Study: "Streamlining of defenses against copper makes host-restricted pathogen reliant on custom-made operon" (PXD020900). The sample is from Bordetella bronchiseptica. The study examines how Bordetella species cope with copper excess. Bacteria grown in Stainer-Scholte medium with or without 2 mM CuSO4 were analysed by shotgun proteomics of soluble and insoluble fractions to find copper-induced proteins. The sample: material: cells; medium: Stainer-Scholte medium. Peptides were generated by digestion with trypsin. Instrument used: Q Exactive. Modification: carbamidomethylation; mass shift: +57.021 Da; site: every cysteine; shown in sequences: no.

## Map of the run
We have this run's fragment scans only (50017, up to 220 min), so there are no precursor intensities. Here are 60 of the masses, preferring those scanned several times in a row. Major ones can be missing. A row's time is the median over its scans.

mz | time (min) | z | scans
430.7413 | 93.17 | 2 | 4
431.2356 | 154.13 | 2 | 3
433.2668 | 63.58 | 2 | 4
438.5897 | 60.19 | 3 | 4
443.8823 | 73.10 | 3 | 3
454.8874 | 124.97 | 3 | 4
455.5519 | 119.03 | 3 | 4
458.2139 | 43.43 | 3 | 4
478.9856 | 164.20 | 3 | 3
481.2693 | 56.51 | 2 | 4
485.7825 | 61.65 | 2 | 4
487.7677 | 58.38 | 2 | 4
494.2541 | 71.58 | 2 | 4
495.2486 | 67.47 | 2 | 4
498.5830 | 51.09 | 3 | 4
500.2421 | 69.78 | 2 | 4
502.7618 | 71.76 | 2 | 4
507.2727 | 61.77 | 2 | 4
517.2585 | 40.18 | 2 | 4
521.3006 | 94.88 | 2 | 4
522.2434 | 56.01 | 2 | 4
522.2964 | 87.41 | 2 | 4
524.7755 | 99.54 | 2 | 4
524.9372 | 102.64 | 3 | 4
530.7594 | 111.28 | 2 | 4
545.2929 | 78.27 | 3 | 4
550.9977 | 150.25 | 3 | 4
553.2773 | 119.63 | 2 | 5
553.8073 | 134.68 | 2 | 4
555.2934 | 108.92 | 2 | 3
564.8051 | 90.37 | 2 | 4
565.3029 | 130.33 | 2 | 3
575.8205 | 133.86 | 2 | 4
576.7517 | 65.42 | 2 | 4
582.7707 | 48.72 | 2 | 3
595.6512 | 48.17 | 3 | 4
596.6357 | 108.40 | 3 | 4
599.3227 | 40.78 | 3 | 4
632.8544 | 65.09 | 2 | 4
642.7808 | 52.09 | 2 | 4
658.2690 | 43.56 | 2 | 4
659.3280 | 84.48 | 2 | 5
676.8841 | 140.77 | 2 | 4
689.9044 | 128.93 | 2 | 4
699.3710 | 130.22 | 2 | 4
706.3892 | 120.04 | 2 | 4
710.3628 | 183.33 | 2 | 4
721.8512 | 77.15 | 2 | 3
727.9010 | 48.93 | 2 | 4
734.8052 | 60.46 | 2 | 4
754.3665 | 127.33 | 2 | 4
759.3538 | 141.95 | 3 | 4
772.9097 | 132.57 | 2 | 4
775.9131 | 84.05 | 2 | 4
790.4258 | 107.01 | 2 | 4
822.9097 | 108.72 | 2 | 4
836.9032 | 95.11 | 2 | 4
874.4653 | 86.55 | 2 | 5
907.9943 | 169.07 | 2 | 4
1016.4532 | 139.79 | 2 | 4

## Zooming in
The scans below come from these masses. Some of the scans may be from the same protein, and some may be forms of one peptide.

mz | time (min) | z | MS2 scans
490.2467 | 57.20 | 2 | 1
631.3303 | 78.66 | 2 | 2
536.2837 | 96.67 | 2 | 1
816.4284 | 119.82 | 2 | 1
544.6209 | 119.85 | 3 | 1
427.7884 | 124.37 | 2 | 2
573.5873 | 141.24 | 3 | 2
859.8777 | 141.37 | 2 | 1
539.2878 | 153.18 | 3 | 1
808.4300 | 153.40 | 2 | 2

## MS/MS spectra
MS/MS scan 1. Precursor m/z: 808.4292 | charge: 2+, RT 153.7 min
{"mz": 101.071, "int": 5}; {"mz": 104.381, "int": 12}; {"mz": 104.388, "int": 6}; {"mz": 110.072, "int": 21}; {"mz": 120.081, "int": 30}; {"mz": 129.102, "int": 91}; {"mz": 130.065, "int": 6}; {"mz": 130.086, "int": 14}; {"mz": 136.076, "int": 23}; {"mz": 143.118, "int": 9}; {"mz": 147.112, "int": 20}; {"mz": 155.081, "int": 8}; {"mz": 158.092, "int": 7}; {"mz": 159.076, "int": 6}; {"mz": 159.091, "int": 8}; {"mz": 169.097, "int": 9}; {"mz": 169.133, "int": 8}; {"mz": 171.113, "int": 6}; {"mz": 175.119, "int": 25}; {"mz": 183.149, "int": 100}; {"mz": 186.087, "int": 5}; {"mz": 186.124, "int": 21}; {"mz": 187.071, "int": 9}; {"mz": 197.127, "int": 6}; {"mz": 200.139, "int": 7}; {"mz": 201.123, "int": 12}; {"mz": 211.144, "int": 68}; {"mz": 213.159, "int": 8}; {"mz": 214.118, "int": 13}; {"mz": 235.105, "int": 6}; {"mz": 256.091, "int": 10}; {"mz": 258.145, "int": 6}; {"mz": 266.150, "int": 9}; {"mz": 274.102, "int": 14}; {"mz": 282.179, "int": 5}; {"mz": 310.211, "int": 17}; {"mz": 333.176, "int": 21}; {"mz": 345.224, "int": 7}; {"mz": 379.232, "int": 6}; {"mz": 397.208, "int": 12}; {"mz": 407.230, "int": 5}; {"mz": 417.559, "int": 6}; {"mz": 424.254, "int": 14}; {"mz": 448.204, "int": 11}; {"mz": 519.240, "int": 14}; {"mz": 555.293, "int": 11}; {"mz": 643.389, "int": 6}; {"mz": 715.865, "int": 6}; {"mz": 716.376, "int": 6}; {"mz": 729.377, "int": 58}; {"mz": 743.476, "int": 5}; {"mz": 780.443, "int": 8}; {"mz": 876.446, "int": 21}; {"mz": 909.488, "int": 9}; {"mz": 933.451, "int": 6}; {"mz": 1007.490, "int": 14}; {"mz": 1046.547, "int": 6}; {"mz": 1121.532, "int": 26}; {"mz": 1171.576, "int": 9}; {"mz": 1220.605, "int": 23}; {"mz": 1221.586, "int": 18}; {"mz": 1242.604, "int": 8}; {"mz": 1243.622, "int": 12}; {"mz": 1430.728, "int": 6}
Fragment matches:
120.08 immonium F
129.10 y1-18
130.09 y1-17
147.11 y1
169.10 b2-17
186.12 b2
258.15 y2-18
266.15 b3-17
282.18 PLA internal
310.21 PIV internal
333.18 y3
379.23 b4-17
397.21 PLAD internal
424.25 PIVN internal
448.20 y4
519.24 y5
555.29 PIVNM internal
715.87 y13^2
729.38 y7
876.45 y8
1007.49 y9
1121.53 y10
1220.61 y11
1430.73 y13
Top candidate: GKPIVNMFPLADGEK, probability 99%

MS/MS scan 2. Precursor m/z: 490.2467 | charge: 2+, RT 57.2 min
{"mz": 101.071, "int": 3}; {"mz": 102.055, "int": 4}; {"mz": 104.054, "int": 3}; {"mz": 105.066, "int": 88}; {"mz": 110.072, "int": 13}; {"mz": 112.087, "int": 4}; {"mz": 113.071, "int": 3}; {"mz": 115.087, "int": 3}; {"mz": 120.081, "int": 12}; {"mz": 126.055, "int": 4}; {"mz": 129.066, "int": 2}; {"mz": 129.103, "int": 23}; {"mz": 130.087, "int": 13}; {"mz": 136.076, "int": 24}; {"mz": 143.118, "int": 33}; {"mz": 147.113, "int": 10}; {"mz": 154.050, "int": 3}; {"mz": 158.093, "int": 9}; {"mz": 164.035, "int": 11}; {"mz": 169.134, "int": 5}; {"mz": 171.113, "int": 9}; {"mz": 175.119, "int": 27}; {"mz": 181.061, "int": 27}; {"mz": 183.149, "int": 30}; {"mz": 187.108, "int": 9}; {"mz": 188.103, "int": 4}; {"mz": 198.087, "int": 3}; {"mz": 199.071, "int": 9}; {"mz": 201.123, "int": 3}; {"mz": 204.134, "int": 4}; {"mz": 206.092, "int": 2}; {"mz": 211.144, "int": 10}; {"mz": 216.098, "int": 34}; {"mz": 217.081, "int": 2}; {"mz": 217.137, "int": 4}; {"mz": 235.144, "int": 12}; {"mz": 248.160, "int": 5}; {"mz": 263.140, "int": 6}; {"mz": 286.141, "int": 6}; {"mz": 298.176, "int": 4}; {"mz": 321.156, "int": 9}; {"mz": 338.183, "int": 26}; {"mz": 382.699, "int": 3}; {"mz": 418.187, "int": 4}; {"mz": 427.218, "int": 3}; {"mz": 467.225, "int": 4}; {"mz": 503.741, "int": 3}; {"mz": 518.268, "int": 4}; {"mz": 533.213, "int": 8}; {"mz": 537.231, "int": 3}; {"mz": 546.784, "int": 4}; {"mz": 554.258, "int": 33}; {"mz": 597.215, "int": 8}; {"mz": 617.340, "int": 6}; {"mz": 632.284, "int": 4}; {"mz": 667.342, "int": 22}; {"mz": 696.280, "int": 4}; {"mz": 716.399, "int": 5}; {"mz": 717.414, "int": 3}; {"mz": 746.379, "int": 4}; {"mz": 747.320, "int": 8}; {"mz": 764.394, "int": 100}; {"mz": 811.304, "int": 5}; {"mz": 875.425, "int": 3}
Fragment matches:
101.07 immonium Q
102.06 immonium E
112.09 immonium R-17
136.08 immonium Y
158.09 y1-17
175.12 y1
183.15 PL-28 internal
188.10 a2
198.09 b2-18
199.07 b2-17
201.12 LS internal
211.14 PL internal
216.10 b2
217.08 SE internal
298.18 PLS internal
321.16 y2-17
338.18 y2
382.70 y6^2
427.22 PLSE internal
467.23 y3
537.23 y4-17
554.26 y4
667.34 y5
746.38 y6-18
764.39 y6
875.43 y7-17
Top candidate: SQPLSEYR, probability 99%

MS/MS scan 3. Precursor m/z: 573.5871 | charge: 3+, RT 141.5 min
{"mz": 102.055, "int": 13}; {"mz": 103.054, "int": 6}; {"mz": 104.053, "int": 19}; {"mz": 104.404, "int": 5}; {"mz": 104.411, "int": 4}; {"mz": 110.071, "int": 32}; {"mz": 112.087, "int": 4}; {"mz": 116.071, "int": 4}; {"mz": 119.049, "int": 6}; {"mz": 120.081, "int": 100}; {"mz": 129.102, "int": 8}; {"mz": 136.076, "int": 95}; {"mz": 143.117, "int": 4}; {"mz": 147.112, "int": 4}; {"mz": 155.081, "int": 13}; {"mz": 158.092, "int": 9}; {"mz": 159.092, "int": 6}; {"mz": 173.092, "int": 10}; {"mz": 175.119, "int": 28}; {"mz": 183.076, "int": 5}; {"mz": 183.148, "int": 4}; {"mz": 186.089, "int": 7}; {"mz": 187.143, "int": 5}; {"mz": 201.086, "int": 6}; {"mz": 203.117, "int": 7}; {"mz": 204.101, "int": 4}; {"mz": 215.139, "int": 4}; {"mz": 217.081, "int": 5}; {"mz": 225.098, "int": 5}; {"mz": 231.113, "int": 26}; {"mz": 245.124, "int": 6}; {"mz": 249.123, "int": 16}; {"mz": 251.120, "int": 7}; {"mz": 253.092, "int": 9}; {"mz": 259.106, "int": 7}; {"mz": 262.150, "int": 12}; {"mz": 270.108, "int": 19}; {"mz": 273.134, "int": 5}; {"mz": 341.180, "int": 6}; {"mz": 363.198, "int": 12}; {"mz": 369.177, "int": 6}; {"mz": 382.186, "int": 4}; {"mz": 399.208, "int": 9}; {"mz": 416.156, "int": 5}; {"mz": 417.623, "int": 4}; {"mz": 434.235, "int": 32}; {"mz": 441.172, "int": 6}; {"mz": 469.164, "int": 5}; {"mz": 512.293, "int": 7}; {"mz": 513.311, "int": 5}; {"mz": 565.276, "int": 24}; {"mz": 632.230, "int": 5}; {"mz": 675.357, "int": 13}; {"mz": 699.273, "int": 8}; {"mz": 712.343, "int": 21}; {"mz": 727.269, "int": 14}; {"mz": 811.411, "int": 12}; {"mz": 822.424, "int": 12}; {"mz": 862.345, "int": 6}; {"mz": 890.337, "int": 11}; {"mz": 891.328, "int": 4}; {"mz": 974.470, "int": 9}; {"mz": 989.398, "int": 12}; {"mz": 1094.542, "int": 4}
Fragment matches:
102.06 a1
104.05 immonium M
110.07 immonium H
112.09 immonium R-17
120.08 immonium F
136.08 immonium Y
155.08 AT-18 internal
158.09 y1-17
173.09 AT internal
175.12 y1
217.08 SE internal
225.10 DH-28 internal
245.12 y2-17
249.12 a2
253.09 DH internal
259.11 b2-18
262.15 y2
363.20 y3
416.16 DHY internal
434.24 y4
469.16 SEDH internal
565.28 y5
712.34 y6
727.27 b6-18
811.41 y7
890.34 b7-18
974.47 y8
989.40 b8-18
Top candidate: EFSEDHYVFMATSR, probability 99%

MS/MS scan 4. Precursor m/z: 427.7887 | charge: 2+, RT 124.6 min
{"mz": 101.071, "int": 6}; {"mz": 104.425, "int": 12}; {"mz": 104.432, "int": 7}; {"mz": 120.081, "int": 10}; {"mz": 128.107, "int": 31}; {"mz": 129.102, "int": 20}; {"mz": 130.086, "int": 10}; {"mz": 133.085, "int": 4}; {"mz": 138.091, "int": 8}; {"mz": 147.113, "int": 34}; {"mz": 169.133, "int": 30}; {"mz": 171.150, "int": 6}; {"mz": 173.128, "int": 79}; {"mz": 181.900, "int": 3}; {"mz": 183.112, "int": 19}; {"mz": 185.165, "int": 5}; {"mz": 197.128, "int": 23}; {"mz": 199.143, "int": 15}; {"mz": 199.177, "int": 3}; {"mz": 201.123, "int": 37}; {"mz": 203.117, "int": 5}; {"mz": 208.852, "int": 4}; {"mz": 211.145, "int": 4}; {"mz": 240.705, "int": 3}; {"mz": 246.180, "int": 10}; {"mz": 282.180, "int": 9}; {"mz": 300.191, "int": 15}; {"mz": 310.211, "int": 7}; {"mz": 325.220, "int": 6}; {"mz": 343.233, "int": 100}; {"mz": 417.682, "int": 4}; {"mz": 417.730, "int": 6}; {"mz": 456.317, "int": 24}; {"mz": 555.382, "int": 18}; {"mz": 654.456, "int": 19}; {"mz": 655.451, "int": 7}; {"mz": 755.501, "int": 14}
Fragment matches:
129.10 y1-18
130.09 y1-17
147.11 y1
169.13 PV-28 internal
171.15 VV-28 internal
173.13 a2
183.11 b2-18
197.13 PV internal
199.14 VV internal
201.12 b2
211.15 LP internal
246.18 y2
282.18 b3-18
300.19 b3
310.21 VLP internal
325.22 y3-18
343.23 y3
456.32 y4
555.38 y5
654.46 y6
755.50 y7
Top candidate: VTVVLPVK, probability 99%

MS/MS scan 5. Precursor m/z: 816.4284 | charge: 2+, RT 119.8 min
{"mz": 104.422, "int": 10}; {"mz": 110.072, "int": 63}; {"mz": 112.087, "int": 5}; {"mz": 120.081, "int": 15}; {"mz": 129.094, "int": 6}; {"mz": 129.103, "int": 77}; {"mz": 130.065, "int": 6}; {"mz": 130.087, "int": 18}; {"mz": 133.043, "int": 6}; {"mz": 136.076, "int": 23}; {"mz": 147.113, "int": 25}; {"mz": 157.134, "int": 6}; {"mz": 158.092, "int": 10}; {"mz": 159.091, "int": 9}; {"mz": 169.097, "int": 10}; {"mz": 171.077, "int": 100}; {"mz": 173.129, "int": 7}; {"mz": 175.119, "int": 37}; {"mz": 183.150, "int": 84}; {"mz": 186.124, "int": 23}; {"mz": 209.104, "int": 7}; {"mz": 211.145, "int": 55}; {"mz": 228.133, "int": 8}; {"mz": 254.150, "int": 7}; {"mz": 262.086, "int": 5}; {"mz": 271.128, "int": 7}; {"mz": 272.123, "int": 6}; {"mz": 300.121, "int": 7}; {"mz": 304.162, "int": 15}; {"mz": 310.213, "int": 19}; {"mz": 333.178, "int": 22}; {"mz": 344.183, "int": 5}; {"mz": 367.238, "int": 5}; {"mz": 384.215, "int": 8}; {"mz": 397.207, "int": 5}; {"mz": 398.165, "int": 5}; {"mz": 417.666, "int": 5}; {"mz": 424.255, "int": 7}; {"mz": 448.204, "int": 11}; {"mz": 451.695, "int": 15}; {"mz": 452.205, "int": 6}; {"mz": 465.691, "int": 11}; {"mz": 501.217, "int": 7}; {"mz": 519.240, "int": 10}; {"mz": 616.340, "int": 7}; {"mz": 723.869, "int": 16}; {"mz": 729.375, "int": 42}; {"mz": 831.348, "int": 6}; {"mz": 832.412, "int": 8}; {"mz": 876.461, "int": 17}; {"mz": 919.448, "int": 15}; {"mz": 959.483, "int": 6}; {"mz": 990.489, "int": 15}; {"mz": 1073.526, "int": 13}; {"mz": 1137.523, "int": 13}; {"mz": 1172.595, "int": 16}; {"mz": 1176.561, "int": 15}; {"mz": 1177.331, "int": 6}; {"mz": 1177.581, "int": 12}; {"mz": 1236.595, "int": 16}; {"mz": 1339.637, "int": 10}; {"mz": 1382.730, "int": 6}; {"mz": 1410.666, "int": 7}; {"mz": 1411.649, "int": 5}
Compared with scan 1, this peptide measures about 16.00 Da heavier. Shared peaks include that scan's b2, y1, y3, y4, y5, y7 and y8. Shifted by that mass, divided by the ion's charge: that scan's y10 to 1137.52, y11 to 1236.60, y13^2 to 723.87.
Fragment matches:
120.08 immonium F
129.10 y1-18
130.09 y1-17
147.11 y1
169.10 b2-17
186.12 b2
310.21 PIV internal
333.18 y3
397.21 PLAD internal
424.26 PIVN internal
448.20 y4
519.24 y5
723.87 y13^2
729.38 y7
876.46 y8
959.48 y9-64
1073.53 y10-64
1137.52 y10
1172.60 y11-64
1236.60 y11
1382.73 y13-64
Top candidate: GKPIVNM[Oxidation]FPLADGEK, probability 99%

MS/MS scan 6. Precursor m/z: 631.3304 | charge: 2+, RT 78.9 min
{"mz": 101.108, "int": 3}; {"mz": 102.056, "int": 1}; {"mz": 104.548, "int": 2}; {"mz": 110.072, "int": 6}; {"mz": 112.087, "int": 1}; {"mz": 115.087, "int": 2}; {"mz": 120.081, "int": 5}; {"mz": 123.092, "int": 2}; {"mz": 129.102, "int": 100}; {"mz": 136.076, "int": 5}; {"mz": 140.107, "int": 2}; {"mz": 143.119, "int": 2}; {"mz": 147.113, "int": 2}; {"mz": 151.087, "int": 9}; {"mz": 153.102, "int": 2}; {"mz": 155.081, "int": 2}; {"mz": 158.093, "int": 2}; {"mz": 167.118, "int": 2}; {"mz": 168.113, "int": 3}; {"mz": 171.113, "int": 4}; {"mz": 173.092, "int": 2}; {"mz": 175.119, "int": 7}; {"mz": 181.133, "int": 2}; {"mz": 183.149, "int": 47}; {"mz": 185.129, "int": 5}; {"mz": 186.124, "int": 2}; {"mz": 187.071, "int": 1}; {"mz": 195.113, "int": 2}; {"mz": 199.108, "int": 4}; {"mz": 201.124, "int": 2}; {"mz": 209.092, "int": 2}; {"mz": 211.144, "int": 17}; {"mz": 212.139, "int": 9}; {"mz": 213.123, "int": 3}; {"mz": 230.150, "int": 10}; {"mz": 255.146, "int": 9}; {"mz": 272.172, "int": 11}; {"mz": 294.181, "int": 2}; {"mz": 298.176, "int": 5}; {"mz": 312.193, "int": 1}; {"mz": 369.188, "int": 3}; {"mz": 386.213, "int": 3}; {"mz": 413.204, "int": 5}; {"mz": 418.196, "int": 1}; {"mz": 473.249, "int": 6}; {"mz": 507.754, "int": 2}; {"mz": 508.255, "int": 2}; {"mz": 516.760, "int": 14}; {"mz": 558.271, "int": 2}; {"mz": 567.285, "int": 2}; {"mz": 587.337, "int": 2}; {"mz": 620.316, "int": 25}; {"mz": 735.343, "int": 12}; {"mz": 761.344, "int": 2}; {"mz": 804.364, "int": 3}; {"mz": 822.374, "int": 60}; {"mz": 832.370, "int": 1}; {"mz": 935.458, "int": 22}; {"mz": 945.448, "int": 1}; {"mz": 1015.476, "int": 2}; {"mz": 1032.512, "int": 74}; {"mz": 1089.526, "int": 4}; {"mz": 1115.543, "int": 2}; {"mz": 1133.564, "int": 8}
Fragment matches:
101.11 a1
112.09 immonium R-17
120.08 immonium F
158.09 y1-17
171.11 TP-28 internal
175.12 y1
183.15 PL-28 internal
199.11 TP internal
201.12 LS internal
211.14 PL internal
212.14 b2-18
213.12 b2-17
230.15 b2
255.15 y2-17
272.17 y2
294.18 TPL-18 internal
298.18 PLS internal
312.19 TPL internal
369.19 y3-17
386.21 y3
413.20 PLSD internal
473.25 y4
507.75 y9-18^2
508.26 y9-18^2 isotope
516.76 y9^2
567.29 y10^2
620.32 y5
735.34 y6
804.36 y7-18
822.37 y7
935.46 y8
1015.48 y9-17
1032.51 y9
1115.54 y10-18
1133.56 y10
Top candidate: KTPLSDFSNPR, probability 99%

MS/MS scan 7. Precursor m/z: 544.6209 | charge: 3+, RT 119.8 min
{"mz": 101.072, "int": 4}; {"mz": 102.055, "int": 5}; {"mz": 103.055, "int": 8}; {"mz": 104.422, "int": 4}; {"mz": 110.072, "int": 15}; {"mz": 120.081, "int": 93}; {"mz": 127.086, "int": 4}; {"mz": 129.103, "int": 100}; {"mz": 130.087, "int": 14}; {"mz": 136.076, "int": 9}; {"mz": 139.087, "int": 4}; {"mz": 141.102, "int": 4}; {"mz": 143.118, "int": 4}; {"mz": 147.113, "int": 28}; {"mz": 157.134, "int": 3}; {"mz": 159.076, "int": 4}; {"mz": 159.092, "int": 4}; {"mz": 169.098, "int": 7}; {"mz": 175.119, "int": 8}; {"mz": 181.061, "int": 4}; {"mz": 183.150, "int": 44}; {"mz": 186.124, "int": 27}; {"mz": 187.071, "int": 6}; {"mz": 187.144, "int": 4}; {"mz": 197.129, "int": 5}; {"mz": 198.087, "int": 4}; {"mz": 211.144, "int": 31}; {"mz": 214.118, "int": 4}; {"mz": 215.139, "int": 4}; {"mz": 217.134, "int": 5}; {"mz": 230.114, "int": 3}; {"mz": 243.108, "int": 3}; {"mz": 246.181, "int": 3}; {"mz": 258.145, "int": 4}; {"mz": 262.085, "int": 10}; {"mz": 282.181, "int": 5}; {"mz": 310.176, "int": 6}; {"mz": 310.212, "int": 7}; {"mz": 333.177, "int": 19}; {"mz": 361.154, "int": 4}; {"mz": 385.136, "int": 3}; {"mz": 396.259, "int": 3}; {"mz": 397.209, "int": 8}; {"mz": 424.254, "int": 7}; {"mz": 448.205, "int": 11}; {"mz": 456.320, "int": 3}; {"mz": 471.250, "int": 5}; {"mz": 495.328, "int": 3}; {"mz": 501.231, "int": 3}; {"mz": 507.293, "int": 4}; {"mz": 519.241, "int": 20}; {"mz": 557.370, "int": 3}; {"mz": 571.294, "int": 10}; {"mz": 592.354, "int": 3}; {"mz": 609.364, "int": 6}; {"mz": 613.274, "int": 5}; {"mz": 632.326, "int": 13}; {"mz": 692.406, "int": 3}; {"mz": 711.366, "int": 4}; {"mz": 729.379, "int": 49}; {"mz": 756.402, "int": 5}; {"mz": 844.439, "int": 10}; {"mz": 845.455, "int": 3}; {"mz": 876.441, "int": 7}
The same neutral mass as scan 5, in a different charge state and at about the same time. The peaks in common include that scan's b2, y1, y3, y4, y5, y7 and y8.
Fragment matches:
102.06 immonium E
120.08 immonium F
129.10 y1-18
130.09 y1-17
147.11 y1
159.08 AD-28 internal
169.10 b2-17
183.15 PI-28 internal
186.12 b2
187.07 AD internal
211.14 PI internal
214.12 VN internal
258.15 y2-18
262.09 NM[Oxidation] internal
282.18 PLA internal
310.21 PIV internal
333.18 y3
361.15 VNM[Oxidation] internal
396.26 b4
397.21 PLAD internal
424.25 PIVN internal
448.21 y4
495.33 b5
501.23 y5-18
519.24 y5
571.29 PIVNM[Oxidation] internal
632.33 y6
692.41 b7-64
711.37 y7-18
729.38 y7
756.40 b7
876.44 y8
Top candidate: GKPIVNM[Oxidation]FPLADGEK, probability 99%

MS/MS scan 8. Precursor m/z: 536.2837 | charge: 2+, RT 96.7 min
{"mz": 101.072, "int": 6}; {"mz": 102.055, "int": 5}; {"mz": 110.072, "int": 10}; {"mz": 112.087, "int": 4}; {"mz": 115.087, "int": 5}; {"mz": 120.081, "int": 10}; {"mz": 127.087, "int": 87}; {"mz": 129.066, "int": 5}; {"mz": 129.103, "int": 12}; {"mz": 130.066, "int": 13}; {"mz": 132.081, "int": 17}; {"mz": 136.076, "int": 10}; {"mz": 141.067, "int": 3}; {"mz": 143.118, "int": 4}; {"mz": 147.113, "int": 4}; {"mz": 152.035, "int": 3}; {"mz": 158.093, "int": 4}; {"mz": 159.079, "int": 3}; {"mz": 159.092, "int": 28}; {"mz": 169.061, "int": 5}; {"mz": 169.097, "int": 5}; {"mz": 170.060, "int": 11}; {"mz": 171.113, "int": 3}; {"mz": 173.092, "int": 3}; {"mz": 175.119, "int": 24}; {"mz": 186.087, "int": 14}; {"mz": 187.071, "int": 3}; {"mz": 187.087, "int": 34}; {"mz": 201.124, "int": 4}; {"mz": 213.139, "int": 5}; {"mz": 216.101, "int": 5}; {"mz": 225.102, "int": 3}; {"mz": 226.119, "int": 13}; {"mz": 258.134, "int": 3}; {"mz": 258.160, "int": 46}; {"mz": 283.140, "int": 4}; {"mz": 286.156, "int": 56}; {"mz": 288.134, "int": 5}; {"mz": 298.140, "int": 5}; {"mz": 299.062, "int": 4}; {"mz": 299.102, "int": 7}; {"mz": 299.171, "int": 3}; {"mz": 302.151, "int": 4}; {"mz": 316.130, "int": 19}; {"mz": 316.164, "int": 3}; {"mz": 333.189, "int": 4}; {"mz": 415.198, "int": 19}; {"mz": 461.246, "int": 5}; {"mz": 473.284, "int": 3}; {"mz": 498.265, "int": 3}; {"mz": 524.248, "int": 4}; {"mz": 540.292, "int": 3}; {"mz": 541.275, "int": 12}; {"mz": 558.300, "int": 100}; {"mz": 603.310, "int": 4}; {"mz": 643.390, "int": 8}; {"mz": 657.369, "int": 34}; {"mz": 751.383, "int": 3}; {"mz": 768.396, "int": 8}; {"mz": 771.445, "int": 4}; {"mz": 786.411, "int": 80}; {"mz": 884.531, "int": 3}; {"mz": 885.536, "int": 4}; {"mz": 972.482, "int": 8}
Fragment matches:
101.07 immonium Q
102.06 immonium E
112.09 immonium R-17
158.09 y1-17
159.09 immonium W
175.12 y1
186.09 QG internal
226.12 PQ internal
258.16 a2
283.14 PQG internal
286.16 b2
288.13 WE-28 internal
316.13 WE internal
316.16 y3-17
333.19 y3
415.20 b3
461.25 y4
540.29 y5-18
541.28 y5-17
558.30 y5
657.37 y6
768.40 y7-18
786.41 y7
972.48 y8
Top candidate: VWEVPQGTR, probability 99%

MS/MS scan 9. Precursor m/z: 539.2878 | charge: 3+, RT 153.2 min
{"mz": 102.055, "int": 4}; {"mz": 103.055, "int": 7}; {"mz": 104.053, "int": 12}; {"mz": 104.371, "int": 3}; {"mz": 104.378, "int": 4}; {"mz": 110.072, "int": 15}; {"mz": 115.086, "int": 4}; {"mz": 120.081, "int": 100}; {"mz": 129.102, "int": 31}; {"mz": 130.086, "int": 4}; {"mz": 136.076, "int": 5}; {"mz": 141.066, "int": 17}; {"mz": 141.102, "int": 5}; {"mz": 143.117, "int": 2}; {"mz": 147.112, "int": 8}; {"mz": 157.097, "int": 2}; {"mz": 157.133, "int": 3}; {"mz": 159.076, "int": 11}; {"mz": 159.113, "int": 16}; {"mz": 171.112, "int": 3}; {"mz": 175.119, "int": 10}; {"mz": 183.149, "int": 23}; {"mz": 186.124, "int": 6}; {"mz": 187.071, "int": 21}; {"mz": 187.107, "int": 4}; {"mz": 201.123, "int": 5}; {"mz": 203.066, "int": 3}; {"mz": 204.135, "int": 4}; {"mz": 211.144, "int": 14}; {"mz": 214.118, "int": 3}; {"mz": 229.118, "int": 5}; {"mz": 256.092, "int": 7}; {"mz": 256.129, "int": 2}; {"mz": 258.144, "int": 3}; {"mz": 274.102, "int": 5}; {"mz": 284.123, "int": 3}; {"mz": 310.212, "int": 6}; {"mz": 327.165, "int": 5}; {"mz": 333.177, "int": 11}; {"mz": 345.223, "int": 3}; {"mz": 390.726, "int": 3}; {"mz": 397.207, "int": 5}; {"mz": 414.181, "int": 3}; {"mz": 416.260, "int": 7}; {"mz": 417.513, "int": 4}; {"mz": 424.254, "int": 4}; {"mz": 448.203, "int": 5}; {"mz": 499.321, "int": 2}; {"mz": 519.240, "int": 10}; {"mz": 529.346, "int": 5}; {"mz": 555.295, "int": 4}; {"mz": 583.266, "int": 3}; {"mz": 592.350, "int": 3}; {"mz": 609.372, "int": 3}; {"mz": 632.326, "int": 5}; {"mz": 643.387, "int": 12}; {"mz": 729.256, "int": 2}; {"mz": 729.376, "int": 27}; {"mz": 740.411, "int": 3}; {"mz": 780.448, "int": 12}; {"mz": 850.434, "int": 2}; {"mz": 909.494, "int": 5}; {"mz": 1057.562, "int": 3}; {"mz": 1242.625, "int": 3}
Same neutral mass as scan 1, in a different charge state and at about the same time. Shared peaks include that scan's b2, y1, y3, y4, y5 and y7.
Fragment matches:
102.06 immonium E
104.05 immonium M
120.08 immonium F
129.10 y1-18
130.09 y1-17
147.11 y1
186.12 b2
258.14 y2-18
310.21 PIV internal
333.18 y3
397.21 PLAD internal
424.25 PIVN internal
448.20 y4
519.24 y5
555.30 PIVNM internal
592.35 b6-17
609.37 b6
632.33 y6
729.38 y7
740.41 b7
Top candidate: GKPIVNMFPLADGEK, probability 99%

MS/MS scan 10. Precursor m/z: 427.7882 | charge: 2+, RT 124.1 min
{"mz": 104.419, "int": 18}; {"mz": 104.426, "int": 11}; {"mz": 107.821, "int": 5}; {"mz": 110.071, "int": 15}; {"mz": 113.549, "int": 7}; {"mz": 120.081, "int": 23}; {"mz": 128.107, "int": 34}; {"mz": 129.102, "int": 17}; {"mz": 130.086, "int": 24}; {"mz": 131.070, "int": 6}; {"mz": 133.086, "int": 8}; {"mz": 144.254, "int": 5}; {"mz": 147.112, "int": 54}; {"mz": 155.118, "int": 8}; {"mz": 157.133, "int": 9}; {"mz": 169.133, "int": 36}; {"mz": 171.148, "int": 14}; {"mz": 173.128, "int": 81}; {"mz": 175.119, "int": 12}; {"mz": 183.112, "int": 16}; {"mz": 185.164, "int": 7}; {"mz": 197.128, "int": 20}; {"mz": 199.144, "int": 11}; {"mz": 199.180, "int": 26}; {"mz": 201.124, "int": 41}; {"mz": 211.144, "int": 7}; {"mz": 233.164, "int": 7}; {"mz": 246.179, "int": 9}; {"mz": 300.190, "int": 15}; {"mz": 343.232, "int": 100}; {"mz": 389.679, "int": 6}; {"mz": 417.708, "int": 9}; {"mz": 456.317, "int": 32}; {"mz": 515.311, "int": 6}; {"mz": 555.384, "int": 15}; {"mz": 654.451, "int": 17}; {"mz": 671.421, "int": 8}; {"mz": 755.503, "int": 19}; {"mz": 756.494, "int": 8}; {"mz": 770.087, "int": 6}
The same precursor as scan 4. Shared peaks include that scan's b3, y1, y2, y3, y4, y5, y6 and y7.
Fragment matches:
129.10 y1-18
130.09 y1-17
147.11 y1
169.13 PV-28 internal
171.15 VV-28 internal
173.13 a2
183.11 b2-18
197.13 PV internal
199.14 VV internal
201.12 b2
211.14 LP internal
246.18 y2
300.19 b3
343.23 y3
456.32 y4
555.38 y5
654.45 y6
755.50 y7
Top candidate: VTVVLPVK, probability 99%

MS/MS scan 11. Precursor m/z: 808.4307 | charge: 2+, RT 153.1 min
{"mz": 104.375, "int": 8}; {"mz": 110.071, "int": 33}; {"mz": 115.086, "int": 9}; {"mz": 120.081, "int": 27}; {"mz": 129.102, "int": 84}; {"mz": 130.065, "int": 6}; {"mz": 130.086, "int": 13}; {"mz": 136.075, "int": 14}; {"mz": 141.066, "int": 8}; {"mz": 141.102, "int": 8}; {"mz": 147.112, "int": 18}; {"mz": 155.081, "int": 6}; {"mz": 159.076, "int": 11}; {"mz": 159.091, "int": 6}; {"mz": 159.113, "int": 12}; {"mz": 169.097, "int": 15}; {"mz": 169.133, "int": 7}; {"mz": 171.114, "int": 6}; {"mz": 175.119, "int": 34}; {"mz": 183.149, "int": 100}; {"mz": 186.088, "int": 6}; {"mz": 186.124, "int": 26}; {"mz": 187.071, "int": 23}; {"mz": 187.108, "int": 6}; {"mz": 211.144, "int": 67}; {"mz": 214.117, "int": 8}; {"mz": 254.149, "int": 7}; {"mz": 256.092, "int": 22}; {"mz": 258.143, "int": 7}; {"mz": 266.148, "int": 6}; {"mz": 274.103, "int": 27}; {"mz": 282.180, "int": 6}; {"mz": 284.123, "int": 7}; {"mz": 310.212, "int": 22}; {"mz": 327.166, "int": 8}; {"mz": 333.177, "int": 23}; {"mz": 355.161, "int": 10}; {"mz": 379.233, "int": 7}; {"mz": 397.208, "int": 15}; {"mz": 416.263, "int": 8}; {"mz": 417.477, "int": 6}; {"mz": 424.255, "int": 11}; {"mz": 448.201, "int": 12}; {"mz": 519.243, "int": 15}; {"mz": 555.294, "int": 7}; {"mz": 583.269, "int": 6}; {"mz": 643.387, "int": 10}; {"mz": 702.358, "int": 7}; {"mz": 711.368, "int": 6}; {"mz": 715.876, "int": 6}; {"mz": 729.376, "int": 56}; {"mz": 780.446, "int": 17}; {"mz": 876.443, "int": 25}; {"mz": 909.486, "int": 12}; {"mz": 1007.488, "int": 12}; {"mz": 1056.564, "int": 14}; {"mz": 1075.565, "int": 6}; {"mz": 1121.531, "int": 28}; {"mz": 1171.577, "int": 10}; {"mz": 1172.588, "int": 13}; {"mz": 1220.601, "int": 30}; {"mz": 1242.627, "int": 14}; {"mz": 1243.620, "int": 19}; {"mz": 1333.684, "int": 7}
The same precursor as scan 1. Shared peaks include scan 1's y4, y5, y7, y8, y9, y10, y11 and y13^2.
Fragment matches:
120.08 immonium F
129.10 y1-18
130.09 y1-17
147.11 y1
169.10 b2-17
186.12 b2
258.14 y2-18
266.15 b3-17
282.18 PLA internal
310.21 PIV internal
333.18 y3
379.23 b4-17
397.21 PLAD internal
424.26 PIVN internal
448.20 y4
519.24 y5
555.29 PIVNM internal
583.27 PLADGE internal
711.37 y7-18
715.88 y13^2
729.38 y7
876.44 y8
1007.49 y9
1121.53 y10
1220.60 y11
1333.68 y12
Top candidate: GKPIVNMFPLADGEK, probability 99%

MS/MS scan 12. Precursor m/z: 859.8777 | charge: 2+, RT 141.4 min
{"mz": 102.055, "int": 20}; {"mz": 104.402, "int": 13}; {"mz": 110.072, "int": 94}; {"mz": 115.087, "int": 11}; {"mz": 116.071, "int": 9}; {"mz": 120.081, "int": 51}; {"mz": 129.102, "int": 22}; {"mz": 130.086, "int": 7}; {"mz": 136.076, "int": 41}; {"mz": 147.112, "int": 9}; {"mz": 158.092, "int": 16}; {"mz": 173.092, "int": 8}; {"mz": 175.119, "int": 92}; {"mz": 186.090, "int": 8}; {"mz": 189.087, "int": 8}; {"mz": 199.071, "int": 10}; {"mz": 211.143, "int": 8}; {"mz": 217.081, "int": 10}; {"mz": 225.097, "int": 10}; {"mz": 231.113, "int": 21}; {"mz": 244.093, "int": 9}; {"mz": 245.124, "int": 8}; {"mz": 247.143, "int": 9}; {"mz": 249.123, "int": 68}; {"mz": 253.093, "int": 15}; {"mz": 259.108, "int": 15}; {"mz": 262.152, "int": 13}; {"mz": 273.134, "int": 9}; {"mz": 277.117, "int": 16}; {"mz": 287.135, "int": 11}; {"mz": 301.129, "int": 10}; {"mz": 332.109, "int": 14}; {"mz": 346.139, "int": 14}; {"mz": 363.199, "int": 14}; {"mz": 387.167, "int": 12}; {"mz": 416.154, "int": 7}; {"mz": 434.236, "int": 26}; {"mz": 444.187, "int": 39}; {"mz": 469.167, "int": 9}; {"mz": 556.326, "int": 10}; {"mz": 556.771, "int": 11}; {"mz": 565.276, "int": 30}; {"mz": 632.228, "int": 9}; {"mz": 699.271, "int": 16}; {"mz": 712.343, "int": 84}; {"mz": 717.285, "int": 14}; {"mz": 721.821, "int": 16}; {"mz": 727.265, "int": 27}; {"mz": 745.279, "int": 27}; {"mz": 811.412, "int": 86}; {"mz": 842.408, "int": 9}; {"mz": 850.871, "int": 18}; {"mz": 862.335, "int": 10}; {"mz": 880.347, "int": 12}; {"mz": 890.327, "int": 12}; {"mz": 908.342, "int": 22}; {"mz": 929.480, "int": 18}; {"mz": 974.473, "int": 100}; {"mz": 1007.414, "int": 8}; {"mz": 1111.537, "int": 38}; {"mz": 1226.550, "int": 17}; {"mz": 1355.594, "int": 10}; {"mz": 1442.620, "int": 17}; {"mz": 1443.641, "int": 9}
The same neutral mass as scan 3, at another charge and at about the same time. Recurring here: that scan's y1, y2, y3, y4, y5, y6, y7 and y8.
Fragment matches:
102.06 a1
110.07 immonium H
120.08 immonium F
136.08 immonium Y
158.09 y1-17
173.09 AT internal
175.12 y1
189.09 TS internal
199.07 SE-18 internal
217.08 SE internal
225.10 DH-28 internal
245.12 y2-17
247.14 VF internal
249.12 a2
253.09 DH internal
259.11 b2-18
262.15 y2
273.13 HY-28 internal
277.12 b2
301.13 HY internal
332.11 SED internal
346.14 b3-18
363.20 y3
416.15 DHY internal
434.24 y4
469.17 SEDH internal
565.28 y5
712.34 y6
717.29 a6
721.82 y12^2
727.27 b6-18
745.28 b6
811.41 y7
850.87 precursor-18^2
880.35 a7
890.33 b7-18
908.34 b7
974.47 y8
1007.41 b8
1111.54 y9
1226.55 y10
1355.59 y11
1442.62 y12
Top candidate: EFSEDHYVFMATSR, probability 99%

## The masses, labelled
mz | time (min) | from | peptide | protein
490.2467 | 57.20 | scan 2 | SQPLSEYR | gyrA
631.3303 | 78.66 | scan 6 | KTPLSDFSNPR | gyrA
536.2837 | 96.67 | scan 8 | VWEVPQGTR | gyrA
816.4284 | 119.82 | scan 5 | GKPIVNM[Oxidation]FPLADGEK | gyrA
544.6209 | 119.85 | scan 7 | GKPIVNM[Oxidation]FPLADGEK | gyrA
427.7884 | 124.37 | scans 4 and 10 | VTVVLPVK | gyrA
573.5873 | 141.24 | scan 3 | EFSEDHYVFMATSR | gyrA
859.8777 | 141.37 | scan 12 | EFSEDHYVFMATSR | gyrA
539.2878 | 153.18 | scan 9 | GKPIVNMFPLADGEK | gyrA
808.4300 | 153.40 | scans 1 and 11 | GKPIVNMFPLADGEK | gyrA

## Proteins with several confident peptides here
- Scans 1, 2, 3, 4, 5, 6, 7, 8, 9, 10, 11 and 12: 6 peptides of DNA gyrase subunit A (gyrA, A0ABR4RD27). These scans cover residues 562-569, 615-623, 627-663 and 668-678 of its 897 residues.